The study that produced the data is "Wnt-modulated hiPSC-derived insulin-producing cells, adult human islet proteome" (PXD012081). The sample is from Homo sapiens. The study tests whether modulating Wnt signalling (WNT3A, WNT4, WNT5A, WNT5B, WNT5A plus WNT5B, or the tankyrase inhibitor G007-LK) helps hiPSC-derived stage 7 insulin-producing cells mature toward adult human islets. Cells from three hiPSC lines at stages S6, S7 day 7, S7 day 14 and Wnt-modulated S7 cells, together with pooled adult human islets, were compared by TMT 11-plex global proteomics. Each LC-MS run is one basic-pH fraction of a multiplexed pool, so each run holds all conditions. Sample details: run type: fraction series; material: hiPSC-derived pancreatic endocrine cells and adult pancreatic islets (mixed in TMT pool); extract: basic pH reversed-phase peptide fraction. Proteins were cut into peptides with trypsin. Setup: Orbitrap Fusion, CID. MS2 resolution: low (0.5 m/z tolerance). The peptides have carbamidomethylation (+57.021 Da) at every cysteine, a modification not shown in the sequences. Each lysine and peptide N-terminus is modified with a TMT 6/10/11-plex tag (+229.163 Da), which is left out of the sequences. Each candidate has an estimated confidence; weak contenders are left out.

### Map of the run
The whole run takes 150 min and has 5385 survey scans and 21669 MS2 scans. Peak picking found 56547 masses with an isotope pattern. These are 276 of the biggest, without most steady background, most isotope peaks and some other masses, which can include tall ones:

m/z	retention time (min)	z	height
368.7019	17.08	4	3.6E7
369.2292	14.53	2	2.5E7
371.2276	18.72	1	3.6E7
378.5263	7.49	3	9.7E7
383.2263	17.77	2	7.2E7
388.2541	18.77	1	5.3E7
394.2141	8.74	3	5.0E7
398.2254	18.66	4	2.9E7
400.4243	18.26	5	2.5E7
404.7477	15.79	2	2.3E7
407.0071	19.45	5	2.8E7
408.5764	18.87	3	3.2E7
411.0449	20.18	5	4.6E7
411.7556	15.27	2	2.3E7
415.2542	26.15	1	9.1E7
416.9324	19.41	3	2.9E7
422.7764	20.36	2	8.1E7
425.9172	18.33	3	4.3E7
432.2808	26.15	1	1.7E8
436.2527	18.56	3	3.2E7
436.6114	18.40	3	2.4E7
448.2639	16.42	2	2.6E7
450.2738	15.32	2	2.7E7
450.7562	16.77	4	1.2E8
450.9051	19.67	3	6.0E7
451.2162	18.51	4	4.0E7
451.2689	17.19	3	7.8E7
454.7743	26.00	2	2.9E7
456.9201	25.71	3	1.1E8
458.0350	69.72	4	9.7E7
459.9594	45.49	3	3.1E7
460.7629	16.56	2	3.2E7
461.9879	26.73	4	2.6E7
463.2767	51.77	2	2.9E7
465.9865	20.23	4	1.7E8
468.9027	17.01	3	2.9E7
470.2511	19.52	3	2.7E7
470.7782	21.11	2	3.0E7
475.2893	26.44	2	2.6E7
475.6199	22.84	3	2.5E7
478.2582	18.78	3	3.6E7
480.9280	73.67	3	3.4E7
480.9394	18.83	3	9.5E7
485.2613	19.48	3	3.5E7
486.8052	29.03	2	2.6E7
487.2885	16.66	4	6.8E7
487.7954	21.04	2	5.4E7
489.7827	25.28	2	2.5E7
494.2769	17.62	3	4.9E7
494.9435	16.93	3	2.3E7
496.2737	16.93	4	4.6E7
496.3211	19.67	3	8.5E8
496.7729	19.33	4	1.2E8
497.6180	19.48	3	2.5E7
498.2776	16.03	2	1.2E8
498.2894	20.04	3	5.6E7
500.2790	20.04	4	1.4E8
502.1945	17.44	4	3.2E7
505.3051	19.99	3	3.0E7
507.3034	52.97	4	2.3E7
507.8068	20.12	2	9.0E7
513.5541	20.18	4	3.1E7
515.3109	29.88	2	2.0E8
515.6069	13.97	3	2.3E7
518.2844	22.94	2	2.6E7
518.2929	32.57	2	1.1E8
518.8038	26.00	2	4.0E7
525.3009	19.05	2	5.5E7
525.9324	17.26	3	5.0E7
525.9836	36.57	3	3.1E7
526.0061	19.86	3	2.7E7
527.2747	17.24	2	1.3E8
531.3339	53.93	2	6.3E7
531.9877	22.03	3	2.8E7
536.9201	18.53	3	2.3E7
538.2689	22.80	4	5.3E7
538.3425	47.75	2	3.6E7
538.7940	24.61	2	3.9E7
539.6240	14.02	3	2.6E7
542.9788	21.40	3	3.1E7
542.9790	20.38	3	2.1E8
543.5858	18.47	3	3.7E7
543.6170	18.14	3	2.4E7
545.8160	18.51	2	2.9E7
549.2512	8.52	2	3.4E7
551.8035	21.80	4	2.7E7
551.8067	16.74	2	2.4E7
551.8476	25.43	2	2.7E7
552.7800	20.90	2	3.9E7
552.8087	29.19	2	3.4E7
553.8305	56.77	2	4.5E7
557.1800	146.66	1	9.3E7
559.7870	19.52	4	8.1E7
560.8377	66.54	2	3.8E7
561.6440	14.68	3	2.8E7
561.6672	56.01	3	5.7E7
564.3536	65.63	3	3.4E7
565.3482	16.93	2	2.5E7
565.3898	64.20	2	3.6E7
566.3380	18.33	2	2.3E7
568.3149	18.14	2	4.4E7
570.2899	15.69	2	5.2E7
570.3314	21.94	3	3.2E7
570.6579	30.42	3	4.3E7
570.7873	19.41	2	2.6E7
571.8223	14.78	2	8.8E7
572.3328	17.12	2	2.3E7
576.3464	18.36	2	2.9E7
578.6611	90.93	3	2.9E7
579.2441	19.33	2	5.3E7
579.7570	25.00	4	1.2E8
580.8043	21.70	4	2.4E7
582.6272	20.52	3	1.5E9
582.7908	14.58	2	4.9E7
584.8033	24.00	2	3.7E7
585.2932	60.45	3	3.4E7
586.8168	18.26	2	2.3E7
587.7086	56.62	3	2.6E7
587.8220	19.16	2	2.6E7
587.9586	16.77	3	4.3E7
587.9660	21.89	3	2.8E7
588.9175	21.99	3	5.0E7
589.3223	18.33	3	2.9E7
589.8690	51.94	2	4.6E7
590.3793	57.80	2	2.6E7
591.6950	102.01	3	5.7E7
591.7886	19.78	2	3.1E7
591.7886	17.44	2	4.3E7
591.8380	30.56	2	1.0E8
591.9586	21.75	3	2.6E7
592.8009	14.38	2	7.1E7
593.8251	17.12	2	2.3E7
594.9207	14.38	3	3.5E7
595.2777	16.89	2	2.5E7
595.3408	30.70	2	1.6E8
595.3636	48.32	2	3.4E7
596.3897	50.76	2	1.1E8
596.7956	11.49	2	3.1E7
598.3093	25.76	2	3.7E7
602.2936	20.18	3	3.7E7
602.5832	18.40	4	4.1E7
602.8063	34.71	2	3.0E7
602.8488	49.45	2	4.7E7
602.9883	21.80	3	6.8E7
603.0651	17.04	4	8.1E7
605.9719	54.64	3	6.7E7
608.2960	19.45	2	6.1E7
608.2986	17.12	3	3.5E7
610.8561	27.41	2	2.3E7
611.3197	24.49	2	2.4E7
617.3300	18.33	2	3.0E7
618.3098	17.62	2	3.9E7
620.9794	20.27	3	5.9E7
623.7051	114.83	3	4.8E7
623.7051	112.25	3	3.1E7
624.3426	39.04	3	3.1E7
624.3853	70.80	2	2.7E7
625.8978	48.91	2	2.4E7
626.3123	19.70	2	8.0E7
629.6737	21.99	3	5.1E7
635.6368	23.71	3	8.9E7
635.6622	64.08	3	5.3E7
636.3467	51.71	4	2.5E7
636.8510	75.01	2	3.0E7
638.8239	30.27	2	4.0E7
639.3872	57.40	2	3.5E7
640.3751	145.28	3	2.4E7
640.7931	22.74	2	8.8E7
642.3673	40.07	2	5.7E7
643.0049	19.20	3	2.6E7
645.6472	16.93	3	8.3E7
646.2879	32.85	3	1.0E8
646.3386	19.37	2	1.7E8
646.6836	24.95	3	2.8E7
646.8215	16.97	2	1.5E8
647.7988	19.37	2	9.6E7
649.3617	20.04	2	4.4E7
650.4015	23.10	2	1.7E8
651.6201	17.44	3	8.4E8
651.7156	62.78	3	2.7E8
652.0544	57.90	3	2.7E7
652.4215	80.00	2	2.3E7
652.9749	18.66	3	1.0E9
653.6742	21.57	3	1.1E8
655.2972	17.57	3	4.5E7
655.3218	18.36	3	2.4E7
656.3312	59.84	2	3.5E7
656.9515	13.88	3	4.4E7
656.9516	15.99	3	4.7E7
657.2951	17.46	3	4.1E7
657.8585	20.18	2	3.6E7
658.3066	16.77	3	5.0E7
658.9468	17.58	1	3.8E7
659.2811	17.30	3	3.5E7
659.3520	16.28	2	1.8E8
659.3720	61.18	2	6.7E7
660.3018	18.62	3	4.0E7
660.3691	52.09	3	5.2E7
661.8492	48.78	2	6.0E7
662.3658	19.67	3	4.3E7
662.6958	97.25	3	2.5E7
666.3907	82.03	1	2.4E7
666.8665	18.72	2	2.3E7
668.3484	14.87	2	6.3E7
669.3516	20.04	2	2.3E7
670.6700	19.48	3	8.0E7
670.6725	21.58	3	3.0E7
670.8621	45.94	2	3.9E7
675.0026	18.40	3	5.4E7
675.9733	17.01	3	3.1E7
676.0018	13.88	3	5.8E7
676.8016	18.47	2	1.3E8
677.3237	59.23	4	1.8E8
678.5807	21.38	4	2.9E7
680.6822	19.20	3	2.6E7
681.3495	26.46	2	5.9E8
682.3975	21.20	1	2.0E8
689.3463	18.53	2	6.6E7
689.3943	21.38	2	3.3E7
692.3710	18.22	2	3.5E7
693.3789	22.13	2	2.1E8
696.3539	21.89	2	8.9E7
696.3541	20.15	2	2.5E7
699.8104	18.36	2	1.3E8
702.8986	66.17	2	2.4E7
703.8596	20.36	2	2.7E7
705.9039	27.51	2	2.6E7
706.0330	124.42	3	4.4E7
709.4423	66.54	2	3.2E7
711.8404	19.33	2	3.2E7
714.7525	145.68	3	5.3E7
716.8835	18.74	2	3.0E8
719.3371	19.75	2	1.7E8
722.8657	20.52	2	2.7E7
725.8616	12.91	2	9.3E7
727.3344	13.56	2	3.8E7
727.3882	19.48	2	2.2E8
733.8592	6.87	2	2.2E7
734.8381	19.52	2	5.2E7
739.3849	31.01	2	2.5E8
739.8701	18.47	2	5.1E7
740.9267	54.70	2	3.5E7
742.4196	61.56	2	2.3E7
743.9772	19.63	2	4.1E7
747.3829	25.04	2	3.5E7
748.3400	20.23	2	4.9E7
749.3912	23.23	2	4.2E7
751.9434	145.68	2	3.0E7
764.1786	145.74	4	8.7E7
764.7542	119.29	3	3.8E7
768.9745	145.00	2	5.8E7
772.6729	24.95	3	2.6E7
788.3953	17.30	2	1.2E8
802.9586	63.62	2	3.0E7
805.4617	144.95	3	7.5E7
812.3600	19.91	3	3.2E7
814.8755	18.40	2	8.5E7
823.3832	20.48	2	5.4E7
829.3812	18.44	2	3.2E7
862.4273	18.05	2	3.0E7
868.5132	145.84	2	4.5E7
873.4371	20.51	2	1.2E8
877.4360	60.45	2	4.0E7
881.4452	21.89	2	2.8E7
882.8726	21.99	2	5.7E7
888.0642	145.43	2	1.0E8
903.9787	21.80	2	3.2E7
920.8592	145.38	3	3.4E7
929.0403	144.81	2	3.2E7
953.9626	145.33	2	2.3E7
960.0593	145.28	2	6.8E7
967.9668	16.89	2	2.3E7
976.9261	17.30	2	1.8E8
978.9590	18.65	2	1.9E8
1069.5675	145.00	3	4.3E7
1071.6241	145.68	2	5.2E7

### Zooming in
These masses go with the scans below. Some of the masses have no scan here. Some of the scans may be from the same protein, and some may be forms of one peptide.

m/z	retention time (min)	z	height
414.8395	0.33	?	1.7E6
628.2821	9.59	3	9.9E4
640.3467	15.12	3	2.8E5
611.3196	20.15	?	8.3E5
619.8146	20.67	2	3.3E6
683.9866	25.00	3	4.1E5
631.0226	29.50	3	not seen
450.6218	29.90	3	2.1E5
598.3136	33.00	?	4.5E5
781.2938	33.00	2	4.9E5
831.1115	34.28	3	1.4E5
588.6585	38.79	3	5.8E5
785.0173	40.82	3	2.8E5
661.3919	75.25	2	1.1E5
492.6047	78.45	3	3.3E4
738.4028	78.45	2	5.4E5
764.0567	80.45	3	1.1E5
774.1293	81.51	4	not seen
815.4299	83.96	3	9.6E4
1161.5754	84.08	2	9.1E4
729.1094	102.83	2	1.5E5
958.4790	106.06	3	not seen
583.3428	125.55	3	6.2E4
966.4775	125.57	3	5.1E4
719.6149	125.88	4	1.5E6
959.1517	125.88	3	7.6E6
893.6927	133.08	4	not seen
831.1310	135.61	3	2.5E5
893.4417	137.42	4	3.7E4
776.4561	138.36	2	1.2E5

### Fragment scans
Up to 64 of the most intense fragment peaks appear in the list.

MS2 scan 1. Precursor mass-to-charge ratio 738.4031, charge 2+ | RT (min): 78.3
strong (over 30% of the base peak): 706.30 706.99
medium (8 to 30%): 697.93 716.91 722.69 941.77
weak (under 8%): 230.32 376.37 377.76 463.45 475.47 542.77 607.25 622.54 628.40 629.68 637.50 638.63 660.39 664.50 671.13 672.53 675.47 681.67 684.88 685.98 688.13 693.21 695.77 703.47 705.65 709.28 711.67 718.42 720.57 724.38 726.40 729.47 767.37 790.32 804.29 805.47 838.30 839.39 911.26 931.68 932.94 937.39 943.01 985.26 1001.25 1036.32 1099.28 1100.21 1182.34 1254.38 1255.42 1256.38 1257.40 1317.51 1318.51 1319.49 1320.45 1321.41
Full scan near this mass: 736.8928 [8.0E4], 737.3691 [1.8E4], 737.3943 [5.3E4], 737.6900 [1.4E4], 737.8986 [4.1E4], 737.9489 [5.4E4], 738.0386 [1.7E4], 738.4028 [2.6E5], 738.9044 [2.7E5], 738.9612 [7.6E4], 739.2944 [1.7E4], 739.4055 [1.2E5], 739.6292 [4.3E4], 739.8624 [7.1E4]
Peaks accounted for: 376.37 y1+ +K, 622.54 y3+ +FV, 709.28 y4+ +S, 838.30 y5+ +E, 767.37 b4+, 729.47 precursor-H2O++
Possible identities:
* M(ox)NFESFVK	90%

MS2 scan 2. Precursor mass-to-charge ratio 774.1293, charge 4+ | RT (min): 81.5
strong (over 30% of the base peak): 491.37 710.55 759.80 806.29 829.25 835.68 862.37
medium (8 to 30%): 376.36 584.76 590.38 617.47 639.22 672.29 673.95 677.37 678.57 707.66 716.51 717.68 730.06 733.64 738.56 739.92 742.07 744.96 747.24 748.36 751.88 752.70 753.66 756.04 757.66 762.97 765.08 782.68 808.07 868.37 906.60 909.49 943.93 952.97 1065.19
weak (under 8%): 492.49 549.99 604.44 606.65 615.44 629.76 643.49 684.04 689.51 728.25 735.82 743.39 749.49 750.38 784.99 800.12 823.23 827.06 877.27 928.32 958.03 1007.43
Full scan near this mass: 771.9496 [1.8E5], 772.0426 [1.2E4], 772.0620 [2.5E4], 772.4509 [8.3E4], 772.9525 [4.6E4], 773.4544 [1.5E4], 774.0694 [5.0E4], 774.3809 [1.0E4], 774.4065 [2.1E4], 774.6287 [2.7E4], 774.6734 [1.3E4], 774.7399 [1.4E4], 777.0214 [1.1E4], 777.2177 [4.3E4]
Peaks accounted for: 376.36 y1+ +K, 491.37 y2+ +D, 590.38 y3+ +V, 677.37 y4+ +S, 748.36 y5+ +A, 743.39 b5+, 958.03 b15++, 639.22 b15+++, 672.29 b16+++ +V, 1065.19 b17++ +D, 710.55 b17+++, 806.29 b20+++ +SEA, 906.60 b23+++ +SVD, 492.49 y2+ isotope, 749.49 y5+ isotope
Possible identities:
* GIPVM(ox)GHSEGICHMYVDSEASVDK isolated at M+1	70%
* GIP(ox)VMGHSEGICHMYVDSEASVDK isolated at M+1	15%
* GIPVMGHSEGICHM(ox)YVDSEASVDK isolated at M+1	5%
Same sequence; the site is what is uncertain.

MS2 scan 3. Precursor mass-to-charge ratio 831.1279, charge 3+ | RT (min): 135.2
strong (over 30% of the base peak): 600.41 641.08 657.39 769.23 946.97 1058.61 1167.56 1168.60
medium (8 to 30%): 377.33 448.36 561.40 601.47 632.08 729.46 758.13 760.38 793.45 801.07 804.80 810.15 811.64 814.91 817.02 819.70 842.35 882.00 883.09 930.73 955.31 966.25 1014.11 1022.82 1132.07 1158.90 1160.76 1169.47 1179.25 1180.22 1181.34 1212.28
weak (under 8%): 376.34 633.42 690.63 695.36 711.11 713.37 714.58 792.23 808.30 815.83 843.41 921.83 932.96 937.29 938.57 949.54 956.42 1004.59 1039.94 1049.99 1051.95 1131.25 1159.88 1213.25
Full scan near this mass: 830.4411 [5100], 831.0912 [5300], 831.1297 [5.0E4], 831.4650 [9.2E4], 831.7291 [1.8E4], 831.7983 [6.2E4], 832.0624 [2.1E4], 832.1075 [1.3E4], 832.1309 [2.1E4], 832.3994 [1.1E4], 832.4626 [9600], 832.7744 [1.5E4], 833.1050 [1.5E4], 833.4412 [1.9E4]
Peaks accounted for: 600.41 y5+, 729.46 y6+ +E, 842.35 y7+ +I, 955.31 y8+ +I, 657.39 y9++ +K, 714.58 y10++ +D, 758.13 y11++ +S, 793.45 y12++ +A, 930.73 y14++ +CN, 966.25 y15++ +A, 1022.82 y16++ +L, 377.33 b1+ +F, 448.36 b2+ +A, 561.40 b3+ +L, 792.23 b5+ +AC, 769.23 b10++, 882.00 b12++ +II, 946.97 b13++ +E, 1158.90 b17++, 601.47 y5+ isotope, 843.41 y7+ isotope, 956.42 y8+ isotope
Possible identities:
* FALACNASDKIIEPIQSR	99%

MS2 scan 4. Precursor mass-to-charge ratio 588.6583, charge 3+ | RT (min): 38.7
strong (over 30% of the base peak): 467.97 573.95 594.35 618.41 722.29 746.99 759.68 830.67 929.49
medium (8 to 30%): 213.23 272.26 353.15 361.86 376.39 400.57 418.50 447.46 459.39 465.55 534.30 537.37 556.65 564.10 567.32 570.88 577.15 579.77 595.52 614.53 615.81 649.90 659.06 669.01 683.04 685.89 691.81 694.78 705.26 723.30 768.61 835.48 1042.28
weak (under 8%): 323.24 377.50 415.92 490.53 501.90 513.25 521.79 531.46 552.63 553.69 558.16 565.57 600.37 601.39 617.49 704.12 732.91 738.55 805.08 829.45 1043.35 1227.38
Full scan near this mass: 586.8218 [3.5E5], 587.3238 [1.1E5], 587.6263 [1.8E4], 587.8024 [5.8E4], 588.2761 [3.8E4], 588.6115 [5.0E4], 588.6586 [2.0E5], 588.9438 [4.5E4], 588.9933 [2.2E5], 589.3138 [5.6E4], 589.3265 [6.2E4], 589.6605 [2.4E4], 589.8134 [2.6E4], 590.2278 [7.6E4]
Peaks accounted for: 272.26 y2+ +PR, 537.37 y4+ +HQ, 594.35 y5+ +G, 722.29 y6+ +Q, 361.86 y6++, 835.48 y7+ +I, 418.50 y7++, 467.97 y8++ +V, 573.95 y10++ +PD, 617.49 y11++ +S, 531.46 b3+ +LST, 618.41 b4+ +S, 830.67 b6+ +PD, 929.49 b7+ +V, 465.55 b7++, 521.79 b8++ +I, 614.53 b10++ +QG, 683.04 b11++ +H, 746.99 b12++ +Q, 659.06 y12-H2O++, 600.37 b4-H2O+, 577.15 b9-H2O++ or y5-NH3+, 595.52 y5+ isotope, 723.30 y6+ isotope
Possible identities:
* LSTSPDVIQGHQPR	99%

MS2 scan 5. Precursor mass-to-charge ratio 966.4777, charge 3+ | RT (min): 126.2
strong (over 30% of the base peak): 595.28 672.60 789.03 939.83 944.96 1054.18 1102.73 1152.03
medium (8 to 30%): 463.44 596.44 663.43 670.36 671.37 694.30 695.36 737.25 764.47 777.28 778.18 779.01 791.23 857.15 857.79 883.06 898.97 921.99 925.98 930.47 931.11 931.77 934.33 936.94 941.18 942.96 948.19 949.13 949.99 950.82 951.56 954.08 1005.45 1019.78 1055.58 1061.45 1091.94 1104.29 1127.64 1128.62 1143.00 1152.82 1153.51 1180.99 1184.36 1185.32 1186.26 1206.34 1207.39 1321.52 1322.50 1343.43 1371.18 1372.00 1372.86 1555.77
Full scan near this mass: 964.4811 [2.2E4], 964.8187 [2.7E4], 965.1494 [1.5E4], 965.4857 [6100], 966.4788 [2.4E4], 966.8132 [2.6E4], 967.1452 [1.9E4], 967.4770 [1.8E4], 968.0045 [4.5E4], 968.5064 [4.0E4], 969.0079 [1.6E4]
Peaks accounted for: 463.44 y2+ +SK, 777.28 y5+ +SNI, 1321.52 y9+, 1555.77 y11+ +PD(na), 1005.45 y15++, 1054.18 y16++ +P, 1102.73 y17++ +P, 1152.03 y18++ +V, 595.28 b3+ +SYD, 694.30 b4+ +V, 791.23 b5+ +P, 789.03 b12++, 857.79 b13++ +H, 1061.45 b16++ +PFY, 596.44 b3+ isotope, 695.36 b4+ isotope, 1322.50 y9+ isotope
Possible identities:
* SYDVPPPPMEPDHPFYSNISK, carrying a sodium ion in place of a proton (+21.982 Da) at an undetermined site	90%

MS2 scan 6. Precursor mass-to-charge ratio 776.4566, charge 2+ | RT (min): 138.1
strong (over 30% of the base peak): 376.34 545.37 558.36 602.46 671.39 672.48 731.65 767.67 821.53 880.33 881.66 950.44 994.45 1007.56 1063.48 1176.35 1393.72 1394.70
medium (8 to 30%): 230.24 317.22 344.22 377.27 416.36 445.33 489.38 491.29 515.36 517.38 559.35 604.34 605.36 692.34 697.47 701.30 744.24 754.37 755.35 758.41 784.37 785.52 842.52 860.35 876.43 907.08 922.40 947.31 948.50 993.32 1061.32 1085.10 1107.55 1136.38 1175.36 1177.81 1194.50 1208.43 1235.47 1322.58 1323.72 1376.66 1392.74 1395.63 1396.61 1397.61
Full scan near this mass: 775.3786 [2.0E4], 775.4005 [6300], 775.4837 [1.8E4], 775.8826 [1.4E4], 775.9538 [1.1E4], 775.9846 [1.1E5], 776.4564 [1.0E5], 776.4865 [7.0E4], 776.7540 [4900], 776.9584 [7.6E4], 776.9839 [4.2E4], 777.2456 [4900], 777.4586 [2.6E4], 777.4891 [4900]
Peaks accounted for: 376.34 y1+ +K, 489.38 y2+ +L, 731.65 y4+ +LE, 860.35 y5+ +E, 604.34 y8++ +FLS, 692.34 b4+, 821.53 b5+ +E, 1063.48 b7+ +LE, 842.52 y5-H2O+, 317.22 a1+, 767.67 precursor-H2O++, 377.27 y1+ isotope
Possible identities:
* DFLSELELK	85%
* DFLSEELLK	10%
Two adjacent residues could be the other way round.

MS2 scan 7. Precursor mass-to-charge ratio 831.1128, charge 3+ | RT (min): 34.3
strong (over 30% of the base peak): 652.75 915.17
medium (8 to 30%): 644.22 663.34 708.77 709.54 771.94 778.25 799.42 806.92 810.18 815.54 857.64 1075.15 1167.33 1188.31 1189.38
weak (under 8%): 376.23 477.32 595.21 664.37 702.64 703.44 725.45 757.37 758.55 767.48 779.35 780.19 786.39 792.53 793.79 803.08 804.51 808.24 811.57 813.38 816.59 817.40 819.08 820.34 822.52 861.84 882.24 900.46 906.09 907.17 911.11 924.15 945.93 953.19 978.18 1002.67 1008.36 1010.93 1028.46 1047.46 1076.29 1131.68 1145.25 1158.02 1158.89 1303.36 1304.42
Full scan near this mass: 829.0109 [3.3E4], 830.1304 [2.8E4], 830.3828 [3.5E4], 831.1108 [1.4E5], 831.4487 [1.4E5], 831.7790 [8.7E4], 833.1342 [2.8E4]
Peaks accounted for: none made
Possible identities: unassigned

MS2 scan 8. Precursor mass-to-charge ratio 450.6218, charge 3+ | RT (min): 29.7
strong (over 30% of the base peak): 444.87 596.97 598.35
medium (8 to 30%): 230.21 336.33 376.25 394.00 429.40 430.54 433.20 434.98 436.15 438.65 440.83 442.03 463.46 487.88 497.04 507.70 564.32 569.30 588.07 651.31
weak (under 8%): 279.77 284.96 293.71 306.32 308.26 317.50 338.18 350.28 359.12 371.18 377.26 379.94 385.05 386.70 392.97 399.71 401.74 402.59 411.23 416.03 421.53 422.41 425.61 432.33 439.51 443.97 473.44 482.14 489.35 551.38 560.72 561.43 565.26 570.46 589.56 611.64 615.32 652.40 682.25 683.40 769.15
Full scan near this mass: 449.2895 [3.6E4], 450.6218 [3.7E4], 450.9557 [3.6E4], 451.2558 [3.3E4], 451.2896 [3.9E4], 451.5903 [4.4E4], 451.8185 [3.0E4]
Peaks accounted for: 376.25 y1+ +K, 463.46 y2+ +S, 564.32 y3+ +T, 651.31 y4+ +S, 394.00 b5++, 487.88 b7++ +TS, 569.30 b3-NH3+, 377.26 y1+ isotope, 565.26 y3+ isotope, 570.46 b3-NH3+ isotope, 652.40 y4+ isotope
Possible identities:
* RLSLSTSK	99%

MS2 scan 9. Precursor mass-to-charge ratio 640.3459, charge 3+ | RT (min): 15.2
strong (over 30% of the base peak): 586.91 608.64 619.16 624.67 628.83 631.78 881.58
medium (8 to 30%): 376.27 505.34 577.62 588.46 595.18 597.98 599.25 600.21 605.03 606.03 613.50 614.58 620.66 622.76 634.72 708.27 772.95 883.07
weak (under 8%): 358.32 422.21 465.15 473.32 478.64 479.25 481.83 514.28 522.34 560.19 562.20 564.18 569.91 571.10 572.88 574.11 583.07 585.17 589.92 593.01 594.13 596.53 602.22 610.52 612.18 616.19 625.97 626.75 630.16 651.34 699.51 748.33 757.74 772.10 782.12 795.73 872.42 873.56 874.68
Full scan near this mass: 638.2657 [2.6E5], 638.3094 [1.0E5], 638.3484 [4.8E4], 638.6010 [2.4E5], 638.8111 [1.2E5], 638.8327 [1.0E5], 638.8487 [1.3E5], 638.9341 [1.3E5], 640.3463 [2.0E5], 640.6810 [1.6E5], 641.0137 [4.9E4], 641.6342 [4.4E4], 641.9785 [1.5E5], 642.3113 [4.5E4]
Peaks accounted for: 376.27 y1+ +K, 505.34 y2+ +E, 619.16 y3+ +N, 748.33 y4+ +E, 708.27 b10++, 634.72 precursor-H2O+++
Possible identities:
* ERAEQLSQENEK	99%

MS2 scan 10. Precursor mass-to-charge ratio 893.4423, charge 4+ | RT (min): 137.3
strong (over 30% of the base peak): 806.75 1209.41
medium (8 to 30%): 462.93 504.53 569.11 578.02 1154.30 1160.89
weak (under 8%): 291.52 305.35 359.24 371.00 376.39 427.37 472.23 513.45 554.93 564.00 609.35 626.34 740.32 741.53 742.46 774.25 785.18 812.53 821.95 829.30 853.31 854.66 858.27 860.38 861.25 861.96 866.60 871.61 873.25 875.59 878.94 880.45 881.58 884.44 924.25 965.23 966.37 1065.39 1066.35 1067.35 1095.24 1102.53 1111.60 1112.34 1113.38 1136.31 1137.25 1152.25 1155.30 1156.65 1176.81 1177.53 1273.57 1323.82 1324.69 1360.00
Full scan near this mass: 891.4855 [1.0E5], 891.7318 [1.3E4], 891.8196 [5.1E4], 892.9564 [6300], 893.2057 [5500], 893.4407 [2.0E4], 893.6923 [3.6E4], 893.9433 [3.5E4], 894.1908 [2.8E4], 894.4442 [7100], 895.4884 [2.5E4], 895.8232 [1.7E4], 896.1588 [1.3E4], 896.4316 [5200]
Peaks accounted for: 1160.89 y17++, 1209.41 y18++ +P, 806.75 y18+++, 1273.57 y19++ +E, 359.24 b1+ +E, 472.23 b2+ +L, 609.35 b3+ +H, 740.32 b4+ +M, 853.31 b5+ +L, 462.93 b6++ +A, 578.02 b8++ +TE, 504.53 b7-H2O++, 569.11 b8-H2O++
Possible identities:
* ELHMLATEPPPGITCWQDKDQM(ox)DDLR	90%

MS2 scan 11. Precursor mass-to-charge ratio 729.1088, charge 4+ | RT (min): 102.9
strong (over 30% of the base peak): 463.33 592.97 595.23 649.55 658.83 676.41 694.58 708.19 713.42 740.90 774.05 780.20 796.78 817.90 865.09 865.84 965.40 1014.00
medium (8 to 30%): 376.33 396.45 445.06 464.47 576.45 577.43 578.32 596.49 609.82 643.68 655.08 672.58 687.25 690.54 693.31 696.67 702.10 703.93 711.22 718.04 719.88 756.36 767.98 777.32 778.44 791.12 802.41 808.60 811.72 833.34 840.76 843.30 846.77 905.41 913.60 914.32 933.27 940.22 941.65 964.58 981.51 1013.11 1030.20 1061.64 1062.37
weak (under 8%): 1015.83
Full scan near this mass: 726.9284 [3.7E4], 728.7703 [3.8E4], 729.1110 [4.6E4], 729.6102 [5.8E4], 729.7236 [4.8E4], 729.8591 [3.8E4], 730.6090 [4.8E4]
Against scan 5, this peptide measures about 15.99 Da heavier. Shared peaks include that scan's b3+, b4+, y2+ and y5+. Moved by the same mass, divided by the ion's charge: scan 5's b12++ to 796.78, b13++ to 865.84, y16++ to 1062.37.
Peaks accounted for: 376.33 y1+ +K, 463.33 y2+ +S, 576.45 y3+ +I, 690.54 y4+ +N, 777.32 y5+ +S, 592.97 y8++ +PFY, 843.30 y12++, 965.40 y14++ +PM(ox), 1062.37 y16++ +PP, 740.90 y17+++ +P, 774.05 y18+++ +V, 595.23 b3+ +SYD, 694.58 b4+ +V, 796.78 b12++, 865.84 b13++ +H, 914.32 b14++ +P, 676.41 b4-H2O+ or y15+++, 464.47 y2+ isotope
Possible identities:
* SYDVPPPPM(ox)EPDHPFYSNISK plus a sodium ion in place of a proton (+21.982 Da), site not determined	60%
* SYDVPPPP(ox)MEPDHPFYSNISK plus a sodium ion in place of a proton (+21.982 Da), site not determined	10%
* SYDVPPPPMEP(ox)DHPFYSNISK plus a sodium ion in place of a proton (+21.982 Da), site not determined	5%
* SYDVPPP(ox)PMEPDHPFYSNISK with a sodium ion in place of a proton (+21.982 Da) (unlocalised)	5%
* other	20%
Same sequence; the site is what is uncertain.

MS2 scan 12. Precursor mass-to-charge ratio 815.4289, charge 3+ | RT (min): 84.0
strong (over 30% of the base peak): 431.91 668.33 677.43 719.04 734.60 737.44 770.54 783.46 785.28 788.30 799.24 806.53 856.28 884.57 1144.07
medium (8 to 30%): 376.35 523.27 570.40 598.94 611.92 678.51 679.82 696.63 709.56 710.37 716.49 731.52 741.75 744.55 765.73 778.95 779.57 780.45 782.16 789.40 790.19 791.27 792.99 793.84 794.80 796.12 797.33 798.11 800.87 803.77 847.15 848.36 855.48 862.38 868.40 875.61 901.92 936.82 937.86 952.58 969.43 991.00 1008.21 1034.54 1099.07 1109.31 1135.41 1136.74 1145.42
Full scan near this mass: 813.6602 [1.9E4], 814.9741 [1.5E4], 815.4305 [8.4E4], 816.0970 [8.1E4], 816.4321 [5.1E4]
Peaks accounted for: 376.35 y1+ +K, 523.27 y2+ +F, 677.43 y4+ +PG, 734.60 y5+ +G, 848.36 y6+ +N, 862.38 b3+ +KCD, 431.91 b3++, 668.33 b7++, 719.04 b8++ +T, 799.24 b9++ +C, 856.28 b10++ +N, 884.57 b11++ +G, 716.49 y5-H2O+, 611.92 y9++ or b6++, 678.51 y4+ isotope
Possible identities:
* KCDISCLTCNGPGFK	99%

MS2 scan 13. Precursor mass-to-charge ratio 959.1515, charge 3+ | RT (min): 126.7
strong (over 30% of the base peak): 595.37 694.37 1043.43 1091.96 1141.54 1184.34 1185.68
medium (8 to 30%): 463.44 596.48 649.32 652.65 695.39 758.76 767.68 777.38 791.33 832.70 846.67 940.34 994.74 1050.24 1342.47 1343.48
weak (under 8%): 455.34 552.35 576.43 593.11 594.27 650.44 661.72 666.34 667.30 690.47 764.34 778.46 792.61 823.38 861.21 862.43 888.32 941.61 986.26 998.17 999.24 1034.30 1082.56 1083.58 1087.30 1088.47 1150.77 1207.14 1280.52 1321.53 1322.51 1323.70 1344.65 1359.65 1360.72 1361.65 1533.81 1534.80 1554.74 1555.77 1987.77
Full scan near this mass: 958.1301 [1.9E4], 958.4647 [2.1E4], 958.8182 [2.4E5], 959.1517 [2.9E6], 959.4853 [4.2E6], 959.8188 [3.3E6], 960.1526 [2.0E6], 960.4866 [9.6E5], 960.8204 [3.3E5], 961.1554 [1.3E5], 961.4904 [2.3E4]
Against scan 5, the neutral mass is about 21.98 Da lighter. The peaks in common include scan 5's b3+, b4+, b5+, y2+, y5+ and y9+. Moved by the same mass, divided by the ion's charge: that scan's b13++ to 846.67, b16++ to 1050.24, y11+ to 1533.81, y15++ to 994.74, y16++ to 1043.43.
Peaks accounted for: 463.44 y2+ +SK, 576.43 y3+ +I, 690.47 y4+ +N, 777.38 y5+ +S, 940.34 y6+ +Y, 1184.34 y8+ +PF, 1321.53 y9+ +H, 1533.81 y11+ +PD, 767.68 y11++, 1987.77 y15+, 994.74 y15++, 1043.43 y16++ +P, 1091.96 y17++ +P, 595.37 b3+ +SYD, 694.37 b4+ +V, 791.33 b5+ +P, 1082.56 b8+ +PPP, 1342.47 b10+ +ME, 1554.74 b12+ +PD, 846.67 b13++ +H, 1050.24 b16++ +PFY, 1150.77 b18++ +SN, 1207.14 b19++ +I, 666.34 a4+, 758.76 y11-NH3++ or y11-H2O++, 1141.54 y18++ or b18-H2O++, 596.48 b3+ isotope, 695.39 b4+ isotope, 778.46 y5+ isotope, 1083.58 b8+ isotope, 1322.51 y9+ isotope, 1343.48 b10+ isotope, 1534.80 y11+ isotope, 1555.77 b12+ isotope
Possible identities:
* SYDVPPPPMEPDHPFYSNISK	99%

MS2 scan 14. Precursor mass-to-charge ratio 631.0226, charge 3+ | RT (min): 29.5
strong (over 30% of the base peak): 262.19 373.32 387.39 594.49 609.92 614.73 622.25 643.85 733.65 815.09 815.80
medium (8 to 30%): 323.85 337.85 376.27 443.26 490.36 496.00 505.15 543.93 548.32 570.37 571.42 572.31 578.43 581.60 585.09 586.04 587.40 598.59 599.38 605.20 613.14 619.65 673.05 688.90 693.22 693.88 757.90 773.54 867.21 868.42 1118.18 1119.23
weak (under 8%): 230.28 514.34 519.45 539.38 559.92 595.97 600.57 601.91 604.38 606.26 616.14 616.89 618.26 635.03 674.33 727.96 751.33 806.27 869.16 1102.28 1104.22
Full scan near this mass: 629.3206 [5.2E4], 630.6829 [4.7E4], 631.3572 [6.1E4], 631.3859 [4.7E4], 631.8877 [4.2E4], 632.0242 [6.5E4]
Peaks accounted for: 262.19 y2+ +SR, 605.20 y5+ +VED, 559.92 y10++, 587.40 b1+ +K, 674.33 b2+ +S, 337.85 b2++, 773.54 b3+ +V, 387.39 b3++, 543.93 b6++ +PSE, 594.49 b7++ +T, 643.85 b8++ +V, 693.88 b9++ +V, 757.90 b10++ +E, 815.80 b11++ +D, 635.03 b8-H2O++
Possible identities:
* KSVPSETVVEDSR	99%

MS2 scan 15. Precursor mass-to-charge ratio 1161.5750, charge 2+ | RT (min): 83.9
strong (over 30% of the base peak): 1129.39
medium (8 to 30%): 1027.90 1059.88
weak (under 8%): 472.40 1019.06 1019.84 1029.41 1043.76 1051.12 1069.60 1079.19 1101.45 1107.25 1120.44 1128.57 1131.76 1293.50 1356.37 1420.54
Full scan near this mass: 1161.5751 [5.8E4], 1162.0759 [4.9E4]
Peaks accounted for: none made
Possible identities: none found

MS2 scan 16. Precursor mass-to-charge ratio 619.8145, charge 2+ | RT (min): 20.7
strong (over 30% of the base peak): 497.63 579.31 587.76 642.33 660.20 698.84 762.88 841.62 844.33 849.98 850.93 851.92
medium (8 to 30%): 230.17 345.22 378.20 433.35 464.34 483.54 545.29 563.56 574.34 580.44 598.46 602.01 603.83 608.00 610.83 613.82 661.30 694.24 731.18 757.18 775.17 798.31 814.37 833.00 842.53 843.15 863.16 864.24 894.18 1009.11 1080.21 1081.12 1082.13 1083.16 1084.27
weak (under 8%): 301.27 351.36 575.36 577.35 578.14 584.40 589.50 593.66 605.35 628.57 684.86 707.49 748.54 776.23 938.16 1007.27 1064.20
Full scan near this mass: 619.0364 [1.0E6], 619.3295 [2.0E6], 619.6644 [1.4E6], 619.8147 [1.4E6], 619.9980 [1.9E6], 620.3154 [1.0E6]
Peaks accounted for: 579.31 y5+, 694.24 y6+ +D, 894.18 y8+ +AE, 345.22 b1+ +D, 545.29 b3+ +AE, 660.20 b4+ +D, 731.18 b5+ +A, 844.33 b6+ +I, 1007.27 b7+ +Y, 1064.20 b8+ +G, 610.83 precursor-H2O++, 580.44 y5+ isotope, 661.30 b4+ isotope
Possible identities:
* DAEDAIYGR	99%

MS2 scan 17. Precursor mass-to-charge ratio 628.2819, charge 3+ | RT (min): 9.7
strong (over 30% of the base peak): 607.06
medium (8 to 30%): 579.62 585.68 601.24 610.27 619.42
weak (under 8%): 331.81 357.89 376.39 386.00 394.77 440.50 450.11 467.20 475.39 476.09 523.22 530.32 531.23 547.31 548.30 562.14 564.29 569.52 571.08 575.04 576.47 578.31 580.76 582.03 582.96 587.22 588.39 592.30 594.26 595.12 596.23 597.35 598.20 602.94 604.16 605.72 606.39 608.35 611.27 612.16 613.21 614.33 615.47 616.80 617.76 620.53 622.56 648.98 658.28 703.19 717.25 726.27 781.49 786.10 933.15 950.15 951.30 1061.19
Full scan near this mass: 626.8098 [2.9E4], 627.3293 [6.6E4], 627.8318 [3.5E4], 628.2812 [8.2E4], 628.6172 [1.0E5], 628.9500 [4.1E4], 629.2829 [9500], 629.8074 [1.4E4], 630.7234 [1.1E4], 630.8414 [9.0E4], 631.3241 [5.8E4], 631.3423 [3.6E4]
Peaks accounted for: 450.11 y3+ +QM(ox)R, 587.22 y4+ +H, 658.28 y5+ +A, 717.25 b11++, 781.49 b12++ +Q, 588.39 y4+ isotope
Possible identities:
* GNM(ox)NCGAFQAHQM(ox)R	90%

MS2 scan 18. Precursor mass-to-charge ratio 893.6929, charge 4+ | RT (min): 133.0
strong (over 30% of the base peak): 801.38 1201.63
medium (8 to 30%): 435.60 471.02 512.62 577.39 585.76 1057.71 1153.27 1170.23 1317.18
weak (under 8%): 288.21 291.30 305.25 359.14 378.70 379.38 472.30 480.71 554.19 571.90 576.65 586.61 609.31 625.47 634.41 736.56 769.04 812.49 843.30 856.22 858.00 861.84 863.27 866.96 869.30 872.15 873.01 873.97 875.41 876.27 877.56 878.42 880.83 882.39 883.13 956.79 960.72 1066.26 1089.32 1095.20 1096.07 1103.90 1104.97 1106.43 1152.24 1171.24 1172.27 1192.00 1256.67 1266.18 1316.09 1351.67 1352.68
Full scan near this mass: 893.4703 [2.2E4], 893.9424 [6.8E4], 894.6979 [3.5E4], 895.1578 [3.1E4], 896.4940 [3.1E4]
Peaks accounted for: 288.21 y2+ +LR, 801.38 y18+++, 1316.09 y20++ +TE, 1351.67 y21++ +A, 359.14 b1+ +E, 472.30 b2+ +L, 609.31 b3+ +H, 305.25 b3++, 378.70 b4++ +M(ox), 435.60 b5++ +L, 471.02 b6++ +A, 585.76 b8++ +TE, 634.41 b9++ +P, 866.96 b14++, 875.41 y7-NH3+, 512.62 b7-H2O++
Possible identities:
* ELHM(ox)LATEPPPGITCWQDKDQMDDLR isolated at M+1	98%

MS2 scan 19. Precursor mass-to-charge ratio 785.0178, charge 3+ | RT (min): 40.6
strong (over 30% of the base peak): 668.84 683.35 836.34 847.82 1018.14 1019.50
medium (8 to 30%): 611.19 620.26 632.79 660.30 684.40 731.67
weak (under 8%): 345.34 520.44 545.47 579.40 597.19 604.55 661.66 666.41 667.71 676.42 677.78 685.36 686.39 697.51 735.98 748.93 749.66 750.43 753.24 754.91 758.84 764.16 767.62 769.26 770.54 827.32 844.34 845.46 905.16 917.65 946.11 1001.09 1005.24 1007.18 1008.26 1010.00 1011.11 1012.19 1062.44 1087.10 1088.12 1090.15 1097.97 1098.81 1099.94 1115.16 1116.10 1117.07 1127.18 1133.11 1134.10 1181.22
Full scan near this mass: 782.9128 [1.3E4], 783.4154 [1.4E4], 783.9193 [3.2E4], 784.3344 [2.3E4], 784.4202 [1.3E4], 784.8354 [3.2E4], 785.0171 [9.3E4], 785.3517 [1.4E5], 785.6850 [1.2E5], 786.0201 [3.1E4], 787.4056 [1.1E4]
Compared with scan 16, this peptide measures about 1114.42 Da heavier. Recurring here: that scan's b1+, b3+, b4+ and b6+.
Peaks accounted for: 683.35 y5+, 1018.14 y8+ +GYD, 847.82 y14++, 905.16 y15++ +D, 1005.24 y17++ +AE, 345.34 b1+ +D, 545.47 b3+ +AE, 660.30 b4+ +D, 844.34 b6+ +AI, 611.19 b9++ +YGR, 836.34 b13++, 946.11 b15++ +YG, 1010.00 b16++ +Q, 1090.15 b17++ +C, 684.40 y5+ isotope, 845.46 b6+ isotope
Possible identities:
* DAEDAIYGRN(deam)GYDYGQCR	85%
* other	15%

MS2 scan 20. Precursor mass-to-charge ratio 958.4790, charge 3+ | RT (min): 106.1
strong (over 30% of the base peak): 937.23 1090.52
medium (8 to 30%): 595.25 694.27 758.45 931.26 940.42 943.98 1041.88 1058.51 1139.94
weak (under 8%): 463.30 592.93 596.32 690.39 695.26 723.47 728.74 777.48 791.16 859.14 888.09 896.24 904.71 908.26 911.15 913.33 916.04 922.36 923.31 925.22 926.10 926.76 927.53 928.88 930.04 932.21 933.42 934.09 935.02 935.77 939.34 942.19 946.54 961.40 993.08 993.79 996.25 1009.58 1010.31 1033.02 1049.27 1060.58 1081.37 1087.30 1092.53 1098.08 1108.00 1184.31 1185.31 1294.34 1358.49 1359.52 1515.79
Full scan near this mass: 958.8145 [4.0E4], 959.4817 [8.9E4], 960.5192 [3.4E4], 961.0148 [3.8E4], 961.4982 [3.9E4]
Peaks accounted for: 463.30 y2+ +SK, 690.39 y4+ +NI, 777.48 y5+ +S, 940.42 y6+ +Y, 1515.79 y11+, 758.45 y11++, 1041.88 y16++, 1090.52 y17++ +P, 1139.94 y18++ +V, 595.25 b3+ +SYD, 694.27 b4+ +V, 1358.49 b10+, 1092.53 b17++, 596.32 b3+ isotope, 695.26 b4+ isotope, 1359.52 b10+ isotope
Possible identities:
* SYDVPPPPM(ox)EPD(-h2o)HPFYSNISK	40%
* SYDVPPP(ox)PMEPD(-h2o)HPFYSNISK	25%
* SYDVPP(ox)PPMEPD(-h2o)HPFYSNISK	15%
* other	20%
Same sequence; the site is what is uncertain.

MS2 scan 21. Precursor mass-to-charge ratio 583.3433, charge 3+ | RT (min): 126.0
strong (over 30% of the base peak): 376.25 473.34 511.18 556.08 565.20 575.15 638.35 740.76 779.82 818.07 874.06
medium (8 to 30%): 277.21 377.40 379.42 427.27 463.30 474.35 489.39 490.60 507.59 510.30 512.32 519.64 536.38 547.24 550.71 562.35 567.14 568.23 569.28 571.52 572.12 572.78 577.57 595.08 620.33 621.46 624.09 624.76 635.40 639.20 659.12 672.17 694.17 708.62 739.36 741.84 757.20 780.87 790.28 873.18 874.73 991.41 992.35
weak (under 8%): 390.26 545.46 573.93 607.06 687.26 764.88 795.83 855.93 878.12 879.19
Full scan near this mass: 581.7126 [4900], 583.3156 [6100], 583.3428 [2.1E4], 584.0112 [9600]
Peaks accounted for: 376.25 y1+ +K, 473.34 y2+ +P, 620.33 y3+ +F, 379.42 y4++ +H, 565.20 b8++, 687.26 b10++ +FP, 638.35 y8++ or b9++, 577.57 precursor-H2O+++, 377.40 y1+ isotope, 474.35 y2+ isotope, 621.46 y3+ isotope
Possible identities:
* TAAYELLHFPK	90%

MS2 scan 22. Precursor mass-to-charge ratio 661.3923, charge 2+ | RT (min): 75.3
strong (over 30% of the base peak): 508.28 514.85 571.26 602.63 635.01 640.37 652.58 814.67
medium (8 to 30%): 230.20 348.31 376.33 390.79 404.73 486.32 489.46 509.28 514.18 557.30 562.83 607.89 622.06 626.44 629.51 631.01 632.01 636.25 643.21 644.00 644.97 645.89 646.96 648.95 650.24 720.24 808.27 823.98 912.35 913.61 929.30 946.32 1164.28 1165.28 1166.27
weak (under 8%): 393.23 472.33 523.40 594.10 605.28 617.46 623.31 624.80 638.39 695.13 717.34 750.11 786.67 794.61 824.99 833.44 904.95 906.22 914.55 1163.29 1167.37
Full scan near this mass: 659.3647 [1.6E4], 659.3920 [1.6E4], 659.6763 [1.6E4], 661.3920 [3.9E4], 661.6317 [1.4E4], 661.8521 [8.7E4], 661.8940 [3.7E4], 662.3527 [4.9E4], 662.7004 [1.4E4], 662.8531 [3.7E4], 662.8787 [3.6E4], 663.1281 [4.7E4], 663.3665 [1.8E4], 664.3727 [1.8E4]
Peaks accounted for: 376.33 y1+ +K, 489.46 y2+ +L, 602.63 y3+ +I, 717.34 y4+ +D, 814.67 y5+ +P, 393.23 b1+ +Y, 508.28 b2+ +D, 605.28 b3+ +P, 720.24 b4+ +D, 833.44 b5+ +I, 472.33 y2-NH3+, 652.58 precursor-H2O++, 509.28 b2+ isotope
Possible identities:
* YDPDILK	98%

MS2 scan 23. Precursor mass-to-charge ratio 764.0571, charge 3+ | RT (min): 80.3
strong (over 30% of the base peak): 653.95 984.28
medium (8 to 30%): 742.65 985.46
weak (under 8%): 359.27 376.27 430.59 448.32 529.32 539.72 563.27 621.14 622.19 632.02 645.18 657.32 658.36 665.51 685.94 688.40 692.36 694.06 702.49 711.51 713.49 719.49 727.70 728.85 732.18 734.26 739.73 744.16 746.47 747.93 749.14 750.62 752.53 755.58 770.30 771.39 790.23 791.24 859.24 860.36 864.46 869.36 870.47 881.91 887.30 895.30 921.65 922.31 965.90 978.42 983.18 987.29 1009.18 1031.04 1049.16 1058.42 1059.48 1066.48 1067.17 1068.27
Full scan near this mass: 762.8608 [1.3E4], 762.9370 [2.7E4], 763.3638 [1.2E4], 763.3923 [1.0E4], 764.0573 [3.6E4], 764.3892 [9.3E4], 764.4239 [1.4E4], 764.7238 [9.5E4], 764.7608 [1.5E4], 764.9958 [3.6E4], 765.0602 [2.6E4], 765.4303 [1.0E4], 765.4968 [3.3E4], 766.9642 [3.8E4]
Peaks accounted for: 448.32 y3+ +LCR, 791.24 y6+ +VED, 653.95 y10++, 711.51 y11++ +N(deam), 529.32 b3+ +EAV, 657.32 b4+ +Q, 770.30 b5+ +L, 869.36 b6+ +V, 984.28 b7+ +N(deam), 864.46 b13++, 658.36 b4+ isotope, 771.39 b5+ isotope, 870.47 b6+ isotope, 985.46 b7+ isotope
Possible identities:
* EAVQLVN(deam)TREEVEDLCR	98%

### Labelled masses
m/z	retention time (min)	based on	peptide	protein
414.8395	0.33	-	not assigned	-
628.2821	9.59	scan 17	GNM(ox)NCGAFQAHQM(ox)R	TRIM33
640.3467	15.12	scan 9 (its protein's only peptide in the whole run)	ERAEQLSQENEK	SPECC1 (rests on one peptide)
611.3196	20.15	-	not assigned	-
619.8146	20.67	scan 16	DAEDAIYGR	SRSF9
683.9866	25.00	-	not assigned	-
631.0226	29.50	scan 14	KSVPSETVVEDSR	MAP2
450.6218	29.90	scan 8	RLSLSTSK	ALDH18A1
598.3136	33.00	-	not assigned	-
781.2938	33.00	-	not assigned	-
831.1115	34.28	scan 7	not assigned	-
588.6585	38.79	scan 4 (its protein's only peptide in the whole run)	LSTSPDVIQGHQPR	UBE2J1 (rests on one peptide)
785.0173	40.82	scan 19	DAEDAIYGRN(deam)GYDYGQCR	SRSF9
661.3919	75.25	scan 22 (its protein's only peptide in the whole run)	YDPDILK	WWC2 (rests on one peptide)
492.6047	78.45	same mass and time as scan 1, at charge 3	M(ox)NFESFVK	MSH2
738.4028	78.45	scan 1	M(ox)NFESFVK	MSH2
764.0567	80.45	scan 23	EAVQLVN(deam)TREEVEDLCR	ALDH18A1
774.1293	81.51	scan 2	GIPVM(ox)GHSEGICHMYVDSEASVDK isolated at M+1 (site uncertain)	ALDH18A1
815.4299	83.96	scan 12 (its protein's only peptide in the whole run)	KCDISCLTCNGPGFK	PCSK5 (rests on one peptide)
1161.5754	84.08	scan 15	not assigned	-
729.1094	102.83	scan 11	SYDVPPPPM(ox)EPDHPFYSNISK with a sodium ion in place of a proton (+21.982 Da) (unlocalised) (site uncertain)	PGAM1 (or a close relative)
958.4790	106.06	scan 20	SYDVPPPPM(ox)EPD(-h2o)HPFYSNISK (site uncertain)	PGAM1 (or a close relative)
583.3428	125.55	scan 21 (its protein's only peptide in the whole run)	TAAYELLHFPK	ST3GAL6 (rests on one peptide)
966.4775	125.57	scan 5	SYDVPPPPMEPDHPFYSNISK and a sodium ion in place of a proton (+21.982 Da), position not fixed by the fragments	PGAM1 (or a close relative)
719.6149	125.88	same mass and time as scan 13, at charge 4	SYDVPPPPMEPDHPFYSNISK	PGAM1 (or a close relative)
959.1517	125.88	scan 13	SYDVPPPPMEPDHPFYSNISK	PGAM1 (or a close relative)
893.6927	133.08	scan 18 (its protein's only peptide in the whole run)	ELHM(ox)LATEPPPGITCWQDKDQMDDLR isolated at M+1	UBE2T (rests on one peptide)
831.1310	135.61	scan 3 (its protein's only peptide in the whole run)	FALACNASDKIIEPIQSR	RFC2 (rests on one peptide)
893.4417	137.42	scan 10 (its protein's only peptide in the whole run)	ELHMLATEPPPGITCWQDKDQM(ox)DDLR	UBE2T (rests on one peptide)
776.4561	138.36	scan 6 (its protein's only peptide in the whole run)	DFLSELELK	FAM83G (rests on one peptide)

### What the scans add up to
- Scans 2, 8 and 23: 3 peptides of Delta-1-pyrroline-5-carboxylate synthase (ALDH18A1, P54886). These scans cover residues 425-432, 531-547 and 573-596 of its 795 residues.
- Scans 16 and 19: 2 peptides of Serine/arginine-rich splicing factor 9 (SRSF9, Q13242). These scans cover residues 64-81 of its 221 residues.